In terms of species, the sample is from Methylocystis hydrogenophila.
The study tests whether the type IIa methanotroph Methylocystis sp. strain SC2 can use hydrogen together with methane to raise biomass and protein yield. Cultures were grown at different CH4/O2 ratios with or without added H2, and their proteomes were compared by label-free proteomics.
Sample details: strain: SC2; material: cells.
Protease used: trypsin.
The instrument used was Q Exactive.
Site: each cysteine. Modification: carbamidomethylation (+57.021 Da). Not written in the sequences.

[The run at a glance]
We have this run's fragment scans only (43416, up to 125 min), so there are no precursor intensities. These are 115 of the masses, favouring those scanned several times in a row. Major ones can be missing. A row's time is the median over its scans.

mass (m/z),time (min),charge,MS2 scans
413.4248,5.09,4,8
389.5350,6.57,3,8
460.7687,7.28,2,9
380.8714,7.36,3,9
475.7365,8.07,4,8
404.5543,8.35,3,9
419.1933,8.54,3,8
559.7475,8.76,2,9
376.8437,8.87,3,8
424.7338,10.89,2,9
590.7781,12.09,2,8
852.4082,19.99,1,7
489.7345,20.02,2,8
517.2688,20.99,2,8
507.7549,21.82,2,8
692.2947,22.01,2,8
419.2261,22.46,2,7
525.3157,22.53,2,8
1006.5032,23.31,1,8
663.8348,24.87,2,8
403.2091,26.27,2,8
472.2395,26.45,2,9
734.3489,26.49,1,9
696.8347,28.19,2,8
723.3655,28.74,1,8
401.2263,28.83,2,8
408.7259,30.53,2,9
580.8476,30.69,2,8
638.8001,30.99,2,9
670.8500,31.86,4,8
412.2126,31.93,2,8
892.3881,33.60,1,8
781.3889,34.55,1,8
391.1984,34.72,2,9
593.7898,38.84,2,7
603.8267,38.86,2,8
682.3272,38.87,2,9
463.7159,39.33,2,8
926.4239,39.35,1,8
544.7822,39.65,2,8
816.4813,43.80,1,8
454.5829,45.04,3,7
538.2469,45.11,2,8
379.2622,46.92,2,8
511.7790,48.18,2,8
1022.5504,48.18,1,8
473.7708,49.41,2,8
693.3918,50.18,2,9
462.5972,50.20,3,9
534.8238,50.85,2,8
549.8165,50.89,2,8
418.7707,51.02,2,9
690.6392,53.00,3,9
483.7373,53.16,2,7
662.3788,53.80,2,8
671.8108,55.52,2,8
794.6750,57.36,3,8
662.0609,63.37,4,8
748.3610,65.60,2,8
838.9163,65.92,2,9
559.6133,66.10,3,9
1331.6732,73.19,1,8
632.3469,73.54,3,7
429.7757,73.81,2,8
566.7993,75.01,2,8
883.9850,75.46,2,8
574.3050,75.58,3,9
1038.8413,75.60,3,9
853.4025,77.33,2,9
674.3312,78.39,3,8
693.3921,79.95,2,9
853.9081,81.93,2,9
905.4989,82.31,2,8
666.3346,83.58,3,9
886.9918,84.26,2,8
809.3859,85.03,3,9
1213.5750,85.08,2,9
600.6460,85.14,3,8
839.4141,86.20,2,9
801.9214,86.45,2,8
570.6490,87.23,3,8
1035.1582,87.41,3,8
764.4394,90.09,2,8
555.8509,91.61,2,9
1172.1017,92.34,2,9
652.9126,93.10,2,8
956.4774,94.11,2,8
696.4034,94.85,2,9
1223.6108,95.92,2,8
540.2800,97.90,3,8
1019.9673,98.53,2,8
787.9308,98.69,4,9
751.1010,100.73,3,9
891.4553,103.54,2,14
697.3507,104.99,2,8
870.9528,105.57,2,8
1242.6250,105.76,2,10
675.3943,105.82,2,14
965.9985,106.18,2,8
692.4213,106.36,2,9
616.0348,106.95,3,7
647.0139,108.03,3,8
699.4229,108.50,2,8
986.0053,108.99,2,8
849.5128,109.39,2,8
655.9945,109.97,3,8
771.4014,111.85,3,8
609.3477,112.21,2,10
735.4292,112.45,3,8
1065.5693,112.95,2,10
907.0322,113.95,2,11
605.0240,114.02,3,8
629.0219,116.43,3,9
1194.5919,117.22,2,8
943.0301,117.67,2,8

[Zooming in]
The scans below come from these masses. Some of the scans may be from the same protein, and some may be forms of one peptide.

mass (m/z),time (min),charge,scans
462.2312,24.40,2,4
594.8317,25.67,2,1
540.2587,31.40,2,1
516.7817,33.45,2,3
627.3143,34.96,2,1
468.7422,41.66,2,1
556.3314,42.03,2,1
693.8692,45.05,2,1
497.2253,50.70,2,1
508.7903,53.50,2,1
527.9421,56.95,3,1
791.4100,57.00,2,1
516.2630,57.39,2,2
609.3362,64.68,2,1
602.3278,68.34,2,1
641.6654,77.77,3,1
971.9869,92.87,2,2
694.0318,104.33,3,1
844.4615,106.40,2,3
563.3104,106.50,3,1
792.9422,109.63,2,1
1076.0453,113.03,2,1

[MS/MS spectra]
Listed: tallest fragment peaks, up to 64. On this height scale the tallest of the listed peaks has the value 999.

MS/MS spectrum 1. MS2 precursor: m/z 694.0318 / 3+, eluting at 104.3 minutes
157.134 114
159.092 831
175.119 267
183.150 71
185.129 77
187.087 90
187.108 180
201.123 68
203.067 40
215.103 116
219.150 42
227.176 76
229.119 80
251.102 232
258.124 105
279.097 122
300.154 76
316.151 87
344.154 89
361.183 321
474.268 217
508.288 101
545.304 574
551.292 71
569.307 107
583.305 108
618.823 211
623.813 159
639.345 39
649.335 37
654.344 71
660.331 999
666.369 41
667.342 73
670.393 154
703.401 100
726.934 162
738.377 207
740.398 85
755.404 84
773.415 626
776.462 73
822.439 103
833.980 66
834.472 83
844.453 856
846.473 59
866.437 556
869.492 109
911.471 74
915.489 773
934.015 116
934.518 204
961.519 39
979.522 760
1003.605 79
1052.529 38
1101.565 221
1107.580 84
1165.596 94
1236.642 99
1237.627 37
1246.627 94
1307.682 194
Peak annotations: 175.119 y1; 361.183 y3; 474.268 y4; 545.304 y5; 660.331 y6; 773.415 y7; 844.453 y8; 915.489 y9; 1101.565 y10; 551.292 y10++; 203.067 b2; 316.151 b3; 667.342 b6; 738.377 b7; 866.437 b8; 979.522 b9; 1165.596 b10; 583.305 b10++; 1236.642 b11; 618.823 b11++; 1307.682 b12; 654.344 b12++; 344.154 y3-NH3; 755.404 y7-H2O; 649.335 b6-H2O; 961.519 b9-H2O; 639.345 a6; 157.134 int(AI-CO); 185.129 int(AI); 201.123 int(DI-CO); 227.176 int(IL); 229.119 int(DI); 258.124 int(WA); 300.154 int(AID); 159.092 imm. W
Match: SDILTHAQIWAAIDALGER
Probability correct: 99%
Protein: Helix-turn-helix transcriptional regulator (F7D13_08920, A0ABX6EH98, Methylocystis rosea)

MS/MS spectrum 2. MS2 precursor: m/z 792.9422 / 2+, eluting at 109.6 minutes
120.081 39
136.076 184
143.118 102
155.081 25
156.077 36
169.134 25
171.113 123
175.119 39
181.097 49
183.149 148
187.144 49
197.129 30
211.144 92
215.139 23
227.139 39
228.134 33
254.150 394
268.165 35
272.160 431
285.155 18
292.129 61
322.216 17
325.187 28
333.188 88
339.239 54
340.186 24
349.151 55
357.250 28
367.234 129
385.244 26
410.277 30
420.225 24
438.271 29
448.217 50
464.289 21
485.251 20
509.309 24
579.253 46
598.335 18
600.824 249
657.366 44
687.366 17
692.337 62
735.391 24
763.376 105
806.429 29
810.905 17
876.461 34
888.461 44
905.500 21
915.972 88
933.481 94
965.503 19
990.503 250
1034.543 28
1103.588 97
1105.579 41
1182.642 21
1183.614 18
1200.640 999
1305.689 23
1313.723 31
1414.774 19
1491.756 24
Peak annotations: 175.119 y1; 333.188 y3; 448.217 y4; 579.253 y5; 692.337 y6; 763.376 y7; 876.461 y8; 933.481 y9; 990.503 y10; 1103.588 y11; 1200.640 y12; 600.824 y12++; 1313.723 y13; 657.366 y13++; 1414.774 y14; 171.113 b2; 272.160 b3; 385.244 b4; 1183.614 y12-NH3; 254.150 b3-H2O; 367.234 b4-H2O; 464.289 b5-H2O; 143.118 a2; 357.250 a4; 183.149 int(LP-CO); 187.144 int(IT-CO); 197.129 int(IT-H2O); 211.144 int(LP); 215.139 int(IT); 228.134 int(LGG); 268.165 int(PLG); 325.187 int(PLGG); 438.271 int(PLGGL); 509.309 int(PLGGLA)
Match: GITLPLGGLALMDASR
Probability correct: 99%
Protein: exopolyphosphatase (ppx, A0ABX6EHZ0, Methylocystis rosea)

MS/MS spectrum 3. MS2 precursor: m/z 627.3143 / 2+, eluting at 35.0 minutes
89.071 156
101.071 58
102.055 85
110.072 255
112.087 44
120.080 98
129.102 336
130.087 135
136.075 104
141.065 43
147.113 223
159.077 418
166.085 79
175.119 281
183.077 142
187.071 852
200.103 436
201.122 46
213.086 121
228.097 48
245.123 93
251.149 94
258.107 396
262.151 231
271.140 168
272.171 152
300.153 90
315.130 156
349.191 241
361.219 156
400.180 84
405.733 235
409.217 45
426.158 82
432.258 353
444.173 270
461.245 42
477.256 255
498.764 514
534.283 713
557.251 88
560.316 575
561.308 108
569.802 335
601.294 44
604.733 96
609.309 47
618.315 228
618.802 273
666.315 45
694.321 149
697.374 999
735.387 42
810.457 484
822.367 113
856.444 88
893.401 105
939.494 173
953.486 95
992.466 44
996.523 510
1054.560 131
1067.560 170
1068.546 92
Peak annotations: 175.119 y1; 262.151 y2; 361.219 y3; 432.258 y4; 560.316 y5; 697.374 y6; 349.191 y6++; 810.457 y7; 405.733 y7++; 939.494 y8; 996.523 y9; 498.764 y9++; 1067.560 y10; 534.283 y10++; 569.802 y11++; 187.071 b2; 258.107 b3; 315.130 b4; 444.173 b5; 557.251 b6; 694.321 b7; 822.367 b8; 245.123 y2-NH3; 461.245 y8-H2O++; 426.158 b5-H2O; 159.077 a2; 618.315 parent-H2O++; 618.802 parent-NH3++; 200.103 int(QA); 251.149 int(LH); 300.153 int(GEL); 101.071 imm. Q; 102.055 imm. E; 110.072 imm. H; 112.087 imm. R-NH3
Match: DAAGELHQAVSR
Probability correct: 99%
Protein: Bifunctional adenosylcobalamin biosynthesis protein (cobU, A0ABX6EH64, Methylocystis rosea)

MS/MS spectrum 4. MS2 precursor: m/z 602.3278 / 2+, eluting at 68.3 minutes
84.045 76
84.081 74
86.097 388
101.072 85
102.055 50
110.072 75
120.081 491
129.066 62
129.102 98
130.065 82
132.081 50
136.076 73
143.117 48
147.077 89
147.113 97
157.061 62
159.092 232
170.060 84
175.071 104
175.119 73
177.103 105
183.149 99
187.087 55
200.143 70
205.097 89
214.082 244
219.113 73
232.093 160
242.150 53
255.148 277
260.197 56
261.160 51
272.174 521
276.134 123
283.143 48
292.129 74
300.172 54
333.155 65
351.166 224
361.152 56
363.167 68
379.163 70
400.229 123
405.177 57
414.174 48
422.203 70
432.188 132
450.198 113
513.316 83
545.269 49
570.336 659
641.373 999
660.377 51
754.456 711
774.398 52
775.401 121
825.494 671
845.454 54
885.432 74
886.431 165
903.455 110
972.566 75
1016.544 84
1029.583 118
Peak annotations: 175.119 y1; 272.174 y2; 400.229 y3; 513.316 y4; 570.336 y5; 641.373 y6; 754.456 y7; 825.494 y8; 972.566 y9; 1029.583 y10; 175.071 b2; 232.093 b3; 379.163 b4; 450.198 b5; 255.148 y2-NH3; 157.061 b2-H2O; 214.082 b3-H2O; 361.152 b4-H2O; 432.188 b5-H2O; 545.269 b6-H2O; 147.077 a2; 351.166 a4; 422.203 a5; 129.066 int(AG); 177.103 int(GF-CO); 205.097 int(GF); 219.113 int(FA); 242.150 int(LQ); 276.134 int(GFA); 292.129 int(SGF); 363.167 int(SGFA); 84.045 imm. Q-NH3; 86.097 imm. L/I; 101.072 imm. Q; 120.081 imm. F
Match: SSGFALAGLQPR
Probability correct: 99%
Protein: Anti-sigma factor antagonist (EHO51_01615, A0A3G8M332, Methylocystis rosea)

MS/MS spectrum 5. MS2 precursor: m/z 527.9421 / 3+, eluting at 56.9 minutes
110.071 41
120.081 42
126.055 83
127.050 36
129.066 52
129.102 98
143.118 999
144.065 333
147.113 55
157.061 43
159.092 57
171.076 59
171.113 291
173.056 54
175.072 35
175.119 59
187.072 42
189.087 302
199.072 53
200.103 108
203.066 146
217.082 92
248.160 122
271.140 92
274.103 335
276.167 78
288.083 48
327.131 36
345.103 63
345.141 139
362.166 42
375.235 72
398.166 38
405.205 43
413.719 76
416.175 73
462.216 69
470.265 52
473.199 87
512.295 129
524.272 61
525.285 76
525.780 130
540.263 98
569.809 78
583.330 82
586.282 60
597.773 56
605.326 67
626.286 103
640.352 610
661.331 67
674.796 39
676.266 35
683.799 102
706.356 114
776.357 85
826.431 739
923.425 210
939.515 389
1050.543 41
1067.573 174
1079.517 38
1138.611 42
Peak annotations: 175.119 y1; 276.167 y2; 375.235 y3; 512.295 y4; 583.330 y5; 640.352 y6; 826.431 y7; 413.719 y7++; 939.515 y8; 470.265 y8++; 1067.573 y9; 1138.611 y10; 569.809 y10++; 605.326 y11++; 706.356 y13++; 171.113 b2; 405.205 y7-NH3++; 1050.543 y9-NH3; 525.285 y9-H2O++; 525.780 y9-NH3++; 143.118 a2; 129.066 int(GA); 175.072 int(SD-CO); 187.072 int(DA); 200.103 int(AQ); 203.066 int(SD); 271.140 int(AAQ); 274.103 int(SDA); 345.141 int(SDAA); 110.071 imm. H; 159.092 imm. W
Match: AVSDAAQLWGAHVTR
Probability correct: 99%
Protein: Paraslipin (F7D13_10315, A0ABX6EHY8, Methylocystis rosea)

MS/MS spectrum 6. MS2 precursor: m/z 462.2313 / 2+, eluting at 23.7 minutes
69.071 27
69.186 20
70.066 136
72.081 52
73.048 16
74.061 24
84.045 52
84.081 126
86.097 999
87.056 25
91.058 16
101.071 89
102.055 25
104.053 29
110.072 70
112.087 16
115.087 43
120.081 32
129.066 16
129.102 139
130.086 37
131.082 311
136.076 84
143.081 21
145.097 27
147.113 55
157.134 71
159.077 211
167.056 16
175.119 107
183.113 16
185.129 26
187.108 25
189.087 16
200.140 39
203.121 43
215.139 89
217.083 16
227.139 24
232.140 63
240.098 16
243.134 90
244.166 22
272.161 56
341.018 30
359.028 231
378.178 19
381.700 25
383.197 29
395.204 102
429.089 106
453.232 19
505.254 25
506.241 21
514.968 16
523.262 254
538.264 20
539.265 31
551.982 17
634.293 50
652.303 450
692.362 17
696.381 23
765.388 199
Peak annotations: 175.119 y1; 232.140 y2; 395.204 y3; 523.262 y4; 652.303 y5; 765.388 y6; 383.197 y6++; 159.077 b2; 272.161 b3; 378.178 y3-NH3; 505.254 y4-H2O; 506.241 y4-NH3; 634.293 y5-H2O; 131.082 a2; 244.166 a3; 453.232 parent-H2O++; 157.134 int(AI-CO); 185.129 int(AI); 215.139 int(IE-CO); 243.134 int(IE); 84.045 imm. E-H2O; 86.097 imm. L/I; 101.071 imm. Q; 102.055 imm. E; 112.087 imm. R-NH3; 136.076 imm. Y
Match: SAIEQYGR
Probability correct: 99%
Protein: Paraslipin (F7D13_10315, A0ABX6EHY8, Methylocystis rosea)

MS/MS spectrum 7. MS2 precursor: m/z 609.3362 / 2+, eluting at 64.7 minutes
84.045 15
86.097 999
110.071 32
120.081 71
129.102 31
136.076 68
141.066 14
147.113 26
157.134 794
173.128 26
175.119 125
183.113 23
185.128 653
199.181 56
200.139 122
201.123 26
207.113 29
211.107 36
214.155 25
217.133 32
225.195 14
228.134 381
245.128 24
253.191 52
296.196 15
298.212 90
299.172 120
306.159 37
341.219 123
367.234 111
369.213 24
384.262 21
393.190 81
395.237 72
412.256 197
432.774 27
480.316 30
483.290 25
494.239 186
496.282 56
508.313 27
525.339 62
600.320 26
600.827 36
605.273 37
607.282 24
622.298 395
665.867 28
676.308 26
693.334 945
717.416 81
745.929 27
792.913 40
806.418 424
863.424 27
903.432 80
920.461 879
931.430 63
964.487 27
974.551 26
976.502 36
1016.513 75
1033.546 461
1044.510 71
Peak annotations: 175.119 y1; 306.159 y2; 393.190 y3; 494.239 y4; 622.298 y5; 693.334 y6; 806.418 y7; 920.461 y8; 1033.546 y9; 185.128 b2; 298.212 b3; 412.256 b4; 525.339 b5; 605.273 y5-NH3; 676.308 y6-NH3; 903.432 y8-NH3; 1016.513 y9-NH3; 508.313 b5-NH3; 157.134 a2; 384.262 a4; 600.827 parent-NH3++; 200.139 int(IN-CO); 228.134 int(IN); 299.172 int(NLA); 341.219 int(IIN); 84.045 imm. Q-NH3; 86.097 imm. L/I
Match: AIINLAQTSMR
Probability correct: 99%
Protein: Paraslipin (F7D13_10315, A0ABX6EHY8, Methylocystis rosea)

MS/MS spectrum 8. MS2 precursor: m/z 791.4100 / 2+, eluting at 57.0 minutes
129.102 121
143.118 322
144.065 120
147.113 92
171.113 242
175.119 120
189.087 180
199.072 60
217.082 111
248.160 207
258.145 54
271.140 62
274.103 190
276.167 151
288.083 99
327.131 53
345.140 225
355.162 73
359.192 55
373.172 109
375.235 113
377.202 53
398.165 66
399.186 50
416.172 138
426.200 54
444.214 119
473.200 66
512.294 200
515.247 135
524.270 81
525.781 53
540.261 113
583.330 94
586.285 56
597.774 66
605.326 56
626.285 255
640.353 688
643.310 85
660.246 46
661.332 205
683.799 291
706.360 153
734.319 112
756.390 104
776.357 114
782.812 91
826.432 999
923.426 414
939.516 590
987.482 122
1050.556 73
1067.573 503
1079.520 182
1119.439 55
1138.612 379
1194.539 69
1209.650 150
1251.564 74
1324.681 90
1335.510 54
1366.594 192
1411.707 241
Same neutral mass as scan 5, in a different charge state and at about the same time. Recurring here: scan 5's y5, y6, y7, y8, y9, y10, y11++ and y13++.
Peak annotations: 175.119 y1; 276.167 y2; 375.235 y3; 512.294 y4; 583.330 y5; 640.353 y6; 826.432 y7; 939.516 y8; 1067.573 y9; 1138.612 y10; 1209.650 y11; 605.326 y11++; 1324.681 y12; 1411.707 y13; 706.360 y13++; 171.113 b2; 258.145 b3; 373.172 b4; 444.214 b5; 515.247 b6; 643.310 b7; 756.390 b8; 1050.556 y9-NH3; 525.781 y9-NH3++; 355.162 b4-H2O; 426.200 b5-H2O; 143.118 a2; 271.140 int(AAQ); 274.103 int(SDA); 345.140 int(SDAA)
Match: AVSDAAQLWGAHVTR
Probability correct: 99%
Protein: Paraslipin (F7D13_10315, A0ABX6EHY8, Methylocystis rosea)

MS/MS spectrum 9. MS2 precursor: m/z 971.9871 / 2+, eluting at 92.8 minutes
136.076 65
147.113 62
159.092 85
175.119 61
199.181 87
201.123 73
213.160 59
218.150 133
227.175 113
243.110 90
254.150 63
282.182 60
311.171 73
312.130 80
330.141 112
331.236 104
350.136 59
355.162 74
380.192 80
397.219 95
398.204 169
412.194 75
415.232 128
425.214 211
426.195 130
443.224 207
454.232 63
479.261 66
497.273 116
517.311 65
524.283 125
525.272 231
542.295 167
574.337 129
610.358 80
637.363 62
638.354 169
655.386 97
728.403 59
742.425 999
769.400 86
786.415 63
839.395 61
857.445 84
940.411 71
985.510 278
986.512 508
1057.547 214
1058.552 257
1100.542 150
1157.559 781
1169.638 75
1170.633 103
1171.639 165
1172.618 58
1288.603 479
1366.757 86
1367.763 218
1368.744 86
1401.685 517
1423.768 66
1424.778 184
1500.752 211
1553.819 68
Peak annotations: 147.113 y1; 218.150 y2; 331.236 y3; 517.311 y4; 574.337 y5; 742.425 y7; 857.445 y8; 985.510 y10; 1100.542 y11; 1157.559 y12; 1288.603 y13; 1401.685 y14; 1500.752 y15; 243.110 b3; 330.141 b4; 443.224 b5; 542.295 b6; 786.415 b8; 201.123 y2-NH3; 312.130 b4-H2O; 425.214 b5-H2O; 426.195 b5-NH3; 524.283 b6-H2O; 525.272 b6-NH3; 637.363 b7-H2O; 638.354 b7-NH3; 769.400 b8-NH3; 415.232 a5; 213.160 int(LV); 355.162 int(ADPA); 159.092 imm. W
Match: AGNSLVLMGDGADPAGWIAK
Probability correct: 99%
Protein: Paraslipin (F7D13_10315, A0ABX6EHY8, Methylocystis rosea)

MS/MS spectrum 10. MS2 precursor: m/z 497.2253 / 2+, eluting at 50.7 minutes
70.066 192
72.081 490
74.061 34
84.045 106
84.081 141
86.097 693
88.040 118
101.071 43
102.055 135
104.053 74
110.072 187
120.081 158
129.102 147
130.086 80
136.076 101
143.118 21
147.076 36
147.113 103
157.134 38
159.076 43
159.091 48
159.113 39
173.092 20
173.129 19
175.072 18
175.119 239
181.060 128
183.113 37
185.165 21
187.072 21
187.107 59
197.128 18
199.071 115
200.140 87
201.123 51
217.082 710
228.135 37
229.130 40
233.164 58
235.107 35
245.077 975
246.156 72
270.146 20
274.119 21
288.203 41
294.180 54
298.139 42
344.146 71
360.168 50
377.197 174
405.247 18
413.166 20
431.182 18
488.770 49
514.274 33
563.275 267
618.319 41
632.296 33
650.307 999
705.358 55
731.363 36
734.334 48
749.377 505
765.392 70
Peak annotations: 175.119 y1; 246.156 y2; 377.197 y3; 563.275 y4; 650.307 y5; 749.377 y6; 245.077 b2; 344.146 b3; 431.182 b4; 229.130 y2-NH3; 360.168 y3-NH3; 632.296 y5-H2O; 731.363 y6-H2O; 413.166 b4-H2O; 88.040 a1; 217.082 a2; 159.113 int(VS-CO); 187.107 int(VS); 274.119 int(SW); 72.081 imm. V; 84.045 imm. E-H2O; 102.055 imm. E; 104.053 imm. M; 159.091 imm. W
Match: DEVSWMAR
Probability correct: 99%
Protein: Helix-turn-helix transcriptional regulator (F7D13_08920, A0ABX6EH98, Methylocystis rosea)

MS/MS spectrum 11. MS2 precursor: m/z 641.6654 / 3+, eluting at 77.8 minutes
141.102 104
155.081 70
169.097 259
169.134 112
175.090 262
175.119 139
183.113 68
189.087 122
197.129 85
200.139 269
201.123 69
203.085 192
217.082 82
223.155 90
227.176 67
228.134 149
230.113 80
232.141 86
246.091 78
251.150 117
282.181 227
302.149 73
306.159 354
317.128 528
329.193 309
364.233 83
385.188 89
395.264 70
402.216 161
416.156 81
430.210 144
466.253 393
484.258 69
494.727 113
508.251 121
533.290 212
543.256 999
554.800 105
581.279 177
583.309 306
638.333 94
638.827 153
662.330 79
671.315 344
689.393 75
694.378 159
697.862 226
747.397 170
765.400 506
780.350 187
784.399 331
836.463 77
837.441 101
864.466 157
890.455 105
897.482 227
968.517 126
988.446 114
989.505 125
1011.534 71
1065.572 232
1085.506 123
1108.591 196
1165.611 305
Peak annotations: 175.119 y1; 232.141 y2; 329.193 y3; 466.253 y4; 581.279 y5; 765.400 y7; 864.466 y8; 1011.534 y9; 1108.591 y10; 554.800 y10++; 1165.611 y11; 583.309 y11++; 697.862 y13++; 747.397 y14++; 203.085 b2; 317.128 b3; 430.210 b4; 638.333 y12-H2O++; 638.827 y12-NH3++; 175.090 a2; 402.216 a4; 155.081 int(GP); 183.113 int(VT-H2O); 200.139 int(NI-CO); 201.123 int(VT); 228.134 int(NI); 230.113 int(TQ); 246.091 int(MN); 302.149 int(GPF)
Match: AMNIVTQGPFVAIDHPGR
Probability correct: 99%
Protein: exopolyphosphatase (ppx, A0ABX6EHZ0, Methylocystis rosea)

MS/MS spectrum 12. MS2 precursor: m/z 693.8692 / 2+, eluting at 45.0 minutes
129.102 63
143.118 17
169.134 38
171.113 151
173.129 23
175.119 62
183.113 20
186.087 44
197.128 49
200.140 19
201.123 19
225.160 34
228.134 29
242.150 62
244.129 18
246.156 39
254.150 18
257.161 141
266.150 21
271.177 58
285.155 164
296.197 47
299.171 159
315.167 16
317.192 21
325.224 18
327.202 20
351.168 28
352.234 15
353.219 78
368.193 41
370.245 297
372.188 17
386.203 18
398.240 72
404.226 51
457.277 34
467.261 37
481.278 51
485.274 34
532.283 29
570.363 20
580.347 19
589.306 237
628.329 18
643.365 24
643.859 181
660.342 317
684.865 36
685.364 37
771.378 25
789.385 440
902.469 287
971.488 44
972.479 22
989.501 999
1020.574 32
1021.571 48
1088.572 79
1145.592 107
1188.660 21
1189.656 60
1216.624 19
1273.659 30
Peak annotations: 175.119 y1; 246.156 y2; 317.192 y3; 404.226 y4; 532.283 y5; 589.306 y6; 660.342 y7; 789.385 y8; 902.469 y9; 989.501 y10; 1088.572 y11; 1145.592 y12; 1216.624 y13; 1273.659 y14; 171.113 b2; 242.150 b3; 299.171 b4; 398.240 b5; 485.274 b6; 771.378 y8-H2O; 971.488 y10-H2O; 972.479 y10-NH3; 628.329 y14-H2O++; 467.261 b6-H2O; 580.347 b7-H2O; 143.118 a2; 271.177 a4; 370.245 a5; 457.277 a6; 684.865 parent-H2O++; 685.364 parent-NH3++; 173.129 int(SL-CO); 183.113 int(SL-H2O); 186.087 int(GQ); 201.123 int(SL); 228.134 int(AGV); 244.129 int(GVS); 285.155 int(GAGV); 315.167 int(AGVS)
Match: LGAGVSLEAGQSAAR
Probability correct: 99%
Protein: RidA family protein (F7D13_11995, A0ABX6EJ39, Methylocystis rosea)

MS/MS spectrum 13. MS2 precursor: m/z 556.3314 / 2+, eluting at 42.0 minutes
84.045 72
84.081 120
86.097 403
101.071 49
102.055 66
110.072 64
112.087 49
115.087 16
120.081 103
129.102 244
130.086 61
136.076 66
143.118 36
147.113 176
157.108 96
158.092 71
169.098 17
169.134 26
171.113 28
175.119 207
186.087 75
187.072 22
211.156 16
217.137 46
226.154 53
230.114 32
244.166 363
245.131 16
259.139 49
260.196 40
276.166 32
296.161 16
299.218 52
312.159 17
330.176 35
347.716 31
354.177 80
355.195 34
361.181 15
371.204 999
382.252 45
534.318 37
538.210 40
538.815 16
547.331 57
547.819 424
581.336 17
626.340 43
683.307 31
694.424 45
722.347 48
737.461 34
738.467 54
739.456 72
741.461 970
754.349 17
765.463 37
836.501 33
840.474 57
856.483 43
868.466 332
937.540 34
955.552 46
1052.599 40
Peak annotations: 175.119 y1; 276.166 y2; 741.461 y7; 856.483 y8; 955.552 y9; 371.204 b3; 581.336 b5; 694.424 b6; 347.716 b6++; 765.463 b7; 836.501 b8; 937.540 b9; 157.108 y1-H2O; 158.092 y1-NH3; 259.139 y2-NH3; 330.176 y3-NH3; 354.177 b3-NH3; 737.461 a7; 547.331 parent-H2O++; 547.819 parent-NH3++; 86.097 imm. L/I; 112.087 imm. R-NH3
Match: RVDPLLAATR
Probability correct: 99%
Protein: exopolyphosphatase (ppx, A0ABX6EHZ0, Methylocystis rosea)

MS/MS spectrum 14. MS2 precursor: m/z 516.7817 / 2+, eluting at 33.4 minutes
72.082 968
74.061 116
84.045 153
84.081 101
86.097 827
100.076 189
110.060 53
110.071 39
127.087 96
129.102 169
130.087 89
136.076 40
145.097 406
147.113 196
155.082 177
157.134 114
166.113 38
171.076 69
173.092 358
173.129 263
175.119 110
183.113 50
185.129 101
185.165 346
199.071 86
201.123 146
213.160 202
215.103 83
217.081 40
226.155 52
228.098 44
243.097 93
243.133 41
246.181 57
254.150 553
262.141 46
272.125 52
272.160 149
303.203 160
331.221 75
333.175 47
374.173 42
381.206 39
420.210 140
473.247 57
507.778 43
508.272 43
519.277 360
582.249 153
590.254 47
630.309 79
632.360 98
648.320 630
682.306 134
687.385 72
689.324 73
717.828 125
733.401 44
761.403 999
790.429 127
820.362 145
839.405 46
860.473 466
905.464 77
Peak annotations: 147.113 y1; 246.181 y2; 303.203 y3; 519.277 y5; 648.320 y6; 761.403 y7; 381.206 y7++; 860.473 y8; 173.092 b2; 272.160 b3; 129.102 y1-H2O; 130.087 y1-NH3; 630.309 y6-H2O; 155.082 b2-H2O; 254.150 b3-H2O; 145.097 a2; 507.778 parent-H2O++; 508.272 parent-NH3++; 173.129 int(TV-CO); 183.113 int(TV-H2O); 185.165 int(VL-CO); 199.071 int(ES-H2O); 201.123 int(TV); 213.160 int(VL); 217.081 int(ES); 243.133 int(LE); 72.082 imm. V; 74.061 imm. T; 84.045 imm. E-H2O; 84.081 imm. K-NH3; 86.097 imm. L/I
Match: ATVLESEGVK
Probability correct: 99%
Protein: Paraslipin (F7D13_10315, A0ABX6EHY8, Methylocystis rosea)

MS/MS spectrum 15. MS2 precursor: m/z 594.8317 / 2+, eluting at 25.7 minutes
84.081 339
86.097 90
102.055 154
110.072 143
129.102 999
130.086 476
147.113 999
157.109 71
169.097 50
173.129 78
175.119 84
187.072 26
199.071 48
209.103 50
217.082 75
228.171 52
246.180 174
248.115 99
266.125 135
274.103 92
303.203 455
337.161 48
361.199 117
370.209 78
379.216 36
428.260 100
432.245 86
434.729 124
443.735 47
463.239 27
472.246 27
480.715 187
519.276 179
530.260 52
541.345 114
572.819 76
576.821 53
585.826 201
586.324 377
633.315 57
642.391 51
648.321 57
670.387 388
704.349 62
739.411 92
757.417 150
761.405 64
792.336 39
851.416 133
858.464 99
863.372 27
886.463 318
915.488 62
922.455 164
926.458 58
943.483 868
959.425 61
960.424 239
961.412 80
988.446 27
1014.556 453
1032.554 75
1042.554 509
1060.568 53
Against scan 14, the neutral mass is about 156.10 Da heavier. Recurring here: scan 14's y1, y2, y3, y5, y6 and y7. Shifted by that mass: that scan's b3 to 428.260 (b4 here).
Peak annotations: 147.113 y1; 246.180 y2; 303.203 y3; 432.245 y4; 519.276 y5; 648.321 y6; 761.405 y7; 1032.554 y10; 428.260 b4; 541.345 b5; 670.387 b6; 757.417 b7; 379.216 b7++; 886.463 b8; 443.735 b8++; 943.483 b9; 472.246 b9++; 1042.554 b10; 129.102 y1-H2O; 130.086 y1-NH3; 228.171 y2-H2O; 1014.556 y10-H2O; 739.411 b7-H2O; 370.209 b7-H2O++; 434.729 b8-H2O++; 926.458 b9-NH3; 463.239 b9-H2O++; 642.391 a6; 858.464 a8; 915.488 a9; 585.826 parent-H2O++; 586.324 parent-NH3++; 187.072 int(EG); 199.071 int(ES-H2O); 217.082 int(ES); 274.103 int(SEG); 84.081 imm. K-NH3; 86.097 imm. L/I; 102.055 imm. E
Match: RATVLESEGVK
Probability correct: 99%
Protein: Paraslipin (F7D13_10315, A0ABX6EHY8, Methylocystis rosea)

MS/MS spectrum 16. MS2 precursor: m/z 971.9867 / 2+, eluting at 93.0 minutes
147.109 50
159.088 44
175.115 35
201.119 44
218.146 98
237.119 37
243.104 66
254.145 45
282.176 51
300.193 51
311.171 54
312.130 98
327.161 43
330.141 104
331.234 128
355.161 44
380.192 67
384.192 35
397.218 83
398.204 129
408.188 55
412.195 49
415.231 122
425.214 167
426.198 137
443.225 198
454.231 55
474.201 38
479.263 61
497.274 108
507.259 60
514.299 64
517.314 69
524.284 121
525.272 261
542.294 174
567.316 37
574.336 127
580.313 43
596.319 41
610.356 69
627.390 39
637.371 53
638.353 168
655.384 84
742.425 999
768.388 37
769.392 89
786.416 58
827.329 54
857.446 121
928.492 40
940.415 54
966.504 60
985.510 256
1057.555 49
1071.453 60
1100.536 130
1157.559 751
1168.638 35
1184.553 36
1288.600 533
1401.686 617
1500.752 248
The same precursor as scan 9 and at about the same time. Recurring here: scan 9's y7, y8, y10, y11, y12, y13, y14 and y15.
Peak annotations: 331.234 y3; 517.314 y4; 574.336 y5; 742.425 y7; 857.446 y8; 928.492 y9; 985.510 y10; 1100.536 y11; 1157.559 y12; 1288.600 y13; 1401.686 y14; 1500.752 y15; 330.141 b4; 443.225 b5; 542.294 b6; 655.384 b7; 786.416 b8; 312.130 b4-H2O; 425.214 b5-H2O; 426.198 b5-NH3; 524.284 b6-H2O; 525.272 b6-NH3; 637.371 b7-H2O; 638.353 b7-NH3; 769.392 b8-NH3; 415.231 a5; 514.299 a6; 300.193 int(SLV); 355.161 int(ADPA); 412.195 int(PAGW); 596.319 int(PAGWIA)
Match: AGNSLVLMGDGADPAGWIAK
Probability correct: 99%
Protein: Paraslipin (F7D13_10315, A0ABX6EHY8, Methylocystis rosea)

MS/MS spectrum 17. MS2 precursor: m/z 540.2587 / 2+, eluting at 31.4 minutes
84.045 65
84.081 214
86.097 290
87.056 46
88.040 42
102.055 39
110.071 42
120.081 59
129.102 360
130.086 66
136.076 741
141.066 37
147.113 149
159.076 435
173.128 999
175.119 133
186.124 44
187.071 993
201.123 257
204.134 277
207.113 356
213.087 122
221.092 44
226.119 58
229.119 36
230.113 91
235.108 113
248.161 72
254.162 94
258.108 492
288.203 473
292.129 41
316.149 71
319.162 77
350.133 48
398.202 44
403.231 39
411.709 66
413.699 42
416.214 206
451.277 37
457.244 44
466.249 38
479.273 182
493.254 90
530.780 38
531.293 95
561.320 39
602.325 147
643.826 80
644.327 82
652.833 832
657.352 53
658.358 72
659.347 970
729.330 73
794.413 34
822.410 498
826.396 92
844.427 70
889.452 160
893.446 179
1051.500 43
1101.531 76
Peak annotations: 175.119 y1; 288.203 y2; 403.231 y3; 531.293 y4; 602.325 y5; 659.347 y6; 822.410 y7; 411.709 y7++; 893.446 y8; 187.071 b2; 258.108 b3; 88.040 a1; 159.076 a2; 230.113 a3; 207.113 int(AY-CO); 221.092 int(YG); 229.119 int(DI); 235.108 int(AY); 292.129 int(AYG); 84.045 imm. Q-NH3; 86.097 imm. L/I; 136.076 imm. Y
Match: DAAYGAQDIR
Probability correct: 99%
Protein: Paraslipin (F7D13_10315, A0ABX6EHY8, Methylocystis rosea)
Likely co-fragmented peptide: SLDPRPQPPSEPDGK (3+), giving 147.113 y1; 201.123 b2; 204.134 y2; 316.149 b3; 319.162 y3; 416.214 y4; 794.413 b7; 826.396 y8; 1051.500 y10

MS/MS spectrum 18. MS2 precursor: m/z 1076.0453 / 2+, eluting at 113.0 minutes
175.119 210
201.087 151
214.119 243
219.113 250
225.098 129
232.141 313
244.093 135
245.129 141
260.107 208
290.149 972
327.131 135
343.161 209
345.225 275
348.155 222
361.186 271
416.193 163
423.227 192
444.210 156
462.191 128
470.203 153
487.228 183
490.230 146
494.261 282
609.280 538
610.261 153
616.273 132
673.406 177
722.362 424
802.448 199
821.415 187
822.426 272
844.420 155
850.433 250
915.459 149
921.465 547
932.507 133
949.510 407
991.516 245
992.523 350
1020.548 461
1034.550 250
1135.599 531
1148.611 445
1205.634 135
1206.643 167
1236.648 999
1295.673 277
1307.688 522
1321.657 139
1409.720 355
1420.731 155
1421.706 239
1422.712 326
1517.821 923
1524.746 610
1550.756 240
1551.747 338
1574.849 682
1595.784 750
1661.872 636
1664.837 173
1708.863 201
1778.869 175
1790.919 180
Peak annotations: none
Match: unknown

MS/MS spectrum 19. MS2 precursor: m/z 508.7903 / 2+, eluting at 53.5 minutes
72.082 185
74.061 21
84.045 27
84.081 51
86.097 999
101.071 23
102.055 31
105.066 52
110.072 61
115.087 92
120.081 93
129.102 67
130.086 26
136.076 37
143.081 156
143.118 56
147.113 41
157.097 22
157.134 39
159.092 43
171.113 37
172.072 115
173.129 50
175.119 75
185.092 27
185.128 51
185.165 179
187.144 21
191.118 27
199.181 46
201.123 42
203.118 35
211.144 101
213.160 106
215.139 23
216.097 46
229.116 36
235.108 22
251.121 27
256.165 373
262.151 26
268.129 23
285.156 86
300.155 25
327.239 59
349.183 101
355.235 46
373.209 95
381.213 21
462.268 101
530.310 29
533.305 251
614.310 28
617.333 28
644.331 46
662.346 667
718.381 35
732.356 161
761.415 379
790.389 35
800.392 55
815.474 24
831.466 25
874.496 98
Peak annotations: 175.119 y1; 262.151 y2; 349.183 y3; 462.268 y4; 533.305 y5; 761.415 y7; 381.213 y7++; 874.496 y8; 143.081 b2; 256.165 b3; 115.087 a2; 157.134 int(AL-CO); 173.129 int(LS-CO); 185.128 int(AL); 201.123 int(LS); 229.116 int(ID); 300.155 int(IDA); 86.097 imm. L/I
Match: AALIDALSSR
Probability correct: 99%
Protein: Bifunctional adenosylcobalamin biosynthesis protein (cobU, A0ABX6EH64, Methylocystis rosea)

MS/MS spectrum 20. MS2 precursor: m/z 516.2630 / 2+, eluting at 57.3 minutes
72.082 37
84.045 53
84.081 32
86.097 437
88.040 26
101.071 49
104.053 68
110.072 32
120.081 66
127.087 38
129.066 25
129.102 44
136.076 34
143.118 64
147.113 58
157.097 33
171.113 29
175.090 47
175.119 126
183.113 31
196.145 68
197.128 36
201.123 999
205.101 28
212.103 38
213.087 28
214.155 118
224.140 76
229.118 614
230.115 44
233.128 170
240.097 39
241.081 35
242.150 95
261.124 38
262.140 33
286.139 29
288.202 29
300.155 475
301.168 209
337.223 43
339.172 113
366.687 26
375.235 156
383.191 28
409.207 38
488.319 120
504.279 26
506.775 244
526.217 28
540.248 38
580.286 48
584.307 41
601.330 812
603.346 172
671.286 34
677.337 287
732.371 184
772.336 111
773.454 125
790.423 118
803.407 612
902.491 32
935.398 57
Peak annotations: 175.119 y1; 288.202 y2; 375.235 y3; 504.279 y4; 601.330 y5; 301.168 y5++; 732.371 y6; 366.687 y6++; 803.407 y7; 229.118 b2; 300.155 b3; 584.307 y5-NH3; 88.040 a1; 201.123 a2; 84.045 imm. E-H2O; 86.097 imm. L/I; 104.053 imm. M
Match: DIAMPESLR
Probability correct: 99%
Protein: Paraslipin (F7D13_10315, A0ABX6EHY8, Methylocystis rosea)

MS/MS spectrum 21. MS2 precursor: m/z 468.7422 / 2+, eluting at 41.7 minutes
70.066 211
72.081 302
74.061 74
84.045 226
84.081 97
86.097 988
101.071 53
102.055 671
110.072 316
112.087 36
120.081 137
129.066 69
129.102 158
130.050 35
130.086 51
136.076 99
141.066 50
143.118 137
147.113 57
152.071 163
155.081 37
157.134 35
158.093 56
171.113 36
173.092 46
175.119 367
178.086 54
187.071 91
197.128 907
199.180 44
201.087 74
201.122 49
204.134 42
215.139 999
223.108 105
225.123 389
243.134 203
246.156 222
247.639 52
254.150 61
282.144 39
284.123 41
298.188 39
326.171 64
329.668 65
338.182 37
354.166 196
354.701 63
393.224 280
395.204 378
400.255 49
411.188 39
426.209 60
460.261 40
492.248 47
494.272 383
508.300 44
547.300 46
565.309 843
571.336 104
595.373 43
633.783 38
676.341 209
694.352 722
Peak annotations: 175.119 y1; 246.156 y2; 393.224 y3; 494.272 y4; 247.639 y4++; 565.309 y5; 694.352 y6; 243.134 b2; 158.093 y1-NH3; 547.300 y5-H2O; 676.341 y6-H2O; 225.123 b2-H2O; 354.166 b3-H2O; 102.055 a1; 215.139 a2; 155.081 int(AT-H2O); 173.092 int(AT); 201.087 int(EA); 74.061 imm. T; 84.045 imm. E-H2O; 86.097 imm. L/I; 112.087 imm. R-NH3; 120.081 imm. F
Match: ELEATFAR
Probability correct: 99%
Protein: exopolyphosphatase (ppx, A0ABX6EHZ0, Methylocystis rosea)

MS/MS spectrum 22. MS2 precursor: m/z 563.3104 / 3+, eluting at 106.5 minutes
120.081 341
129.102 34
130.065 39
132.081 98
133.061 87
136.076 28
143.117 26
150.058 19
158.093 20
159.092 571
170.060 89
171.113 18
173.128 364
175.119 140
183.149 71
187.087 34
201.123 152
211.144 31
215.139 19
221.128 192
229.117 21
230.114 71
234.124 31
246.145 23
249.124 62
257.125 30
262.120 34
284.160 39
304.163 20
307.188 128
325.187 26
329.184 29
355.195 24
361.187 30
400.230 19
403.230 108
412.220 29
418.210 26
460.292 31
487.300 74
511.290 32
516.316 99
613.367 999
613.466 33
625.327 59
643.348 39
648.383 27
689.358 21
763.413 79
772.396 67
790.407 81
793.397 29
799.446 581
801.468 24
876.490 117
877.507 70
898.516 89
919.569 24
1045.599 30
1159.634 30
Peak annotations: 175.119 y1; 304.163 y2; 403.230 y3; 516.316 y4; 613.367 y5; 307.188 y5++; 799.446 y6; 400.230 y6++; 898.516 y7; 1045.599 y8; 1159.634 y9; 201.123 b2; 643.348 b7; 790.407 b8; 158.093 y1-NH3; 284.160 b3-H2O; 355.195 b4-H2O; 412.220 b5-H2O; 511.290 b6-H2O; 625.327 b7-H2O; 772.396 b8-H2O; 173.128 a2; 183.149 int(PI-CO); 211.144 int(PI); 215.139 int(LT); 229.117 int(VE); 230.114 int(TAG); 234.124 int(NF-CO); 262.120 int(NF); 329.184 int(TAGV); 361.187 int(VNF); 418.210 int(GVNF); 120.081 imm. F; 159.092 imm. W
Match: SLTAGVNFVWPIVER
Probability correct: 99%
Protein: Paraslipin (F7D13_10315, A0ABX6EHY8, Methylocystis rosea)

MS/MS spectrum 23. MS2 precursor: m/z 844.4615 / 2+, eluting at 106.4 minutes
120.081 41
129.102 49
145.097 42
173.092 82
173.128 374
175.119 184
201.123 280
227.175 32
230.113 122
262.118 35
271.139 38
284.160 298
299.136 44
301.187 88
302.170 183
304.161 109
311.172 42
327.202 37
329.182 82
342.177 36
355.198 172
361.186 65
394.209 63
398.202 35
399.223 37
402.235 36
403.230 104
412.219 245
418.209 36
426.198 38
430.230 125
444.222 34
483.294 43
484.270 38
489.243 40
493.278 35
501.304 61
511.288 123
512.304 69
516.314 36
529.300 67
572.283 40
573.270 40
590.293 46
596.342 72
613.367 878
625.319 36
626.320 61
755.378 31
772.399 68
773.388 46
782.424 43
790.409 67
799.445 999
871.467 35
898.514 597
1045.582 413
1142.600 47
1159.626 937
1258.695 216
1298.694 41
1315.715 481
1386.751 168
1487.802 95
The same neutral mass as scan 22, in a different charge state and at about the same time. Shared peaks include that scan's y2, y3, y4, y5, y6, y7, y8 and y9.
Peak annotations: 175.119 y1; 304.161 y2; 403.230 y3; 516.314 y4; 613.367 y5; 799.445 y6; 898.514 y7; 1045.582 y8; 1159.626 y9; 1258.695 y10; 1315.715 y11; 1386.751 y12; 1487.802 y13; 201.123 b2; 302.170 b3; 430.230 b5; 529.300 b6; 790.409 b8; 596.342 y5-NH3; 782.424 y6-NH3; 1142.600 y9-NH3; 1298.694 y11-NH3; 284.160 b3-H2O; 355.198 b4-H2O; 412.219 b5-H2O; 511.288 b6-H2O; 626.320 b7-NH3; 772.399 b8-H2O; 773.388 b8-NH3; 871.467 b9-H2O; 173.128 a2; 402.235 a5; 501.304 a6; 145.097 int(TA-CO); 173.092 int(TA); 230.113 int(TAG); 262.118 int(NF); 271.139 int(GVN); 329.182 int(TAGV); 342.177 int(AGVN); 361.186 int(VNF); 418.209 int(GVNF); 120.081 imm. F
Match: SLTAGVNFVWPIVER
Probability correct: 99%
Protein: Paraslipin (F7D13_10315, A0ABX6EHY8, Methylocystis rosea)

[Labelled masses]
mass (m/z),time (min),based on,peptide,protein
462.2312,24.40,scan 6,SAIEQYGR,Paraslipin (A0ABX6EHY8)
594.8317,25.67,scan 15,RATVLESEGVK,Paraslipin (A0ABX6EHY8)
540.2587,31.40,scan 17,DAAYGAQDIR,Paraslipin (A0ABX6EHY8)
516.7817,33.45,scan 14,ATVLESEGVK,Paraslipin (A0ABX6EHY8)
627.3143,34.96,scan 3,DAAGELHQAVSR,cobU
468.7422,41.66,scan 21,ELEATFAR,ppx
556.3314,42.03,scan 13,RVDPLLAATR,ppx
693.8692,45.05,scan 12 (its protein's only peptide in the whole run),LGAGVSLEAGQSAAR,RidA family protein (A0ABX6EJ39) (rests on one peptide)
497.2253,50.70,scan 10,DEVSWMAR,Helix-turn-helix transcriptional regulator (A0ABX6EH98)
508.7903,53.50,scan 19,AALIDALSSR,cobU
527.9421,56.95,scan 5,AVSDAAQLWGAHVTR,Paraslipin (A0ABX6EHY8)
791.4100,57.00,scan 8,AVSDAAQLWGAHVTR,Paraslipin (A0ABX6EHY8)
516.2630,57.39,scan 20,DIAMPESLR,Paraslipin (A0ABX6EHY8)
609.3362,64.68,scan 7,AIINLAQTSMR,Paraslipin (A0ABX6EHY8)
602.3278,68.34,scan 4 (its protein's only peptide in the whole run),SSGFALAGLQPR,Anti-sigma factor antagonist (A0A3G8M332) (rests on one peptide)
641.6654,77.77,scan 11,AMNIVTQGPFVAIDHPGR,ppx
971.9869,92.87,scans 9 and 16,AGNSLVLMGDGADPAGWIAK,Paraslipin (A0ABX6EHY8)
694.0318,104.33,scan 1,SDILTHAQIWAAIDALGER,Helix-turn-helix transcriptional regulator (A0ABX6EH98)
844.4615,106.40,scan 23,SLTAGVNFVWPIVER,Paraslipin (A0ABX6EHY8)
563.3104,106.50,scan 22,SLTAGVNFVWPIVER,Paraslipin (A0ABX6EHY8)
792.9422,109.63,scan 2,GITLPLGGLALMDASR,ppx
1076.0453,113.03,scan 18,unassigned,-

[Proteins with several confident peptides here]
- Scans 1 and 10: 2 peptides of Helix-turn-helix transcriptional regulator (F7D13_08920, A0ABX6EH98, Methylocystis rosea). These scans cover residues 2-20 and 201-208 of its 214 residues.
- Scans 2, 11, 13 and 21: 4 peptides of exopolyphosphatase (ppx, A0ABX6EHZ0, Methylocystis rosea). These scans cover residues 168-183, 316-333 and 386-403 of its 508 residues.
- Scans 3 and 19: 2 peptides of Bifunctional adenosylcobalamin biosynthesis protein (cobU, A0ABX6EH64, Methylocystis rosea). These scans cover residues 107-116 and 143-154 of its 176 residues.
- Scans 5, 6, 7, 8, 9, 14, 15, 16, 17, 20, 22 and 23: 9 peptides of Paraslipin (F7D13_10315, A0ABX6EHY8, Methylocystis rosea). These scans cover residues 70-84, 126-135, 137-147, 172-186, 191-199, 213-223, 271-278 and 282-301 of its 329 residues.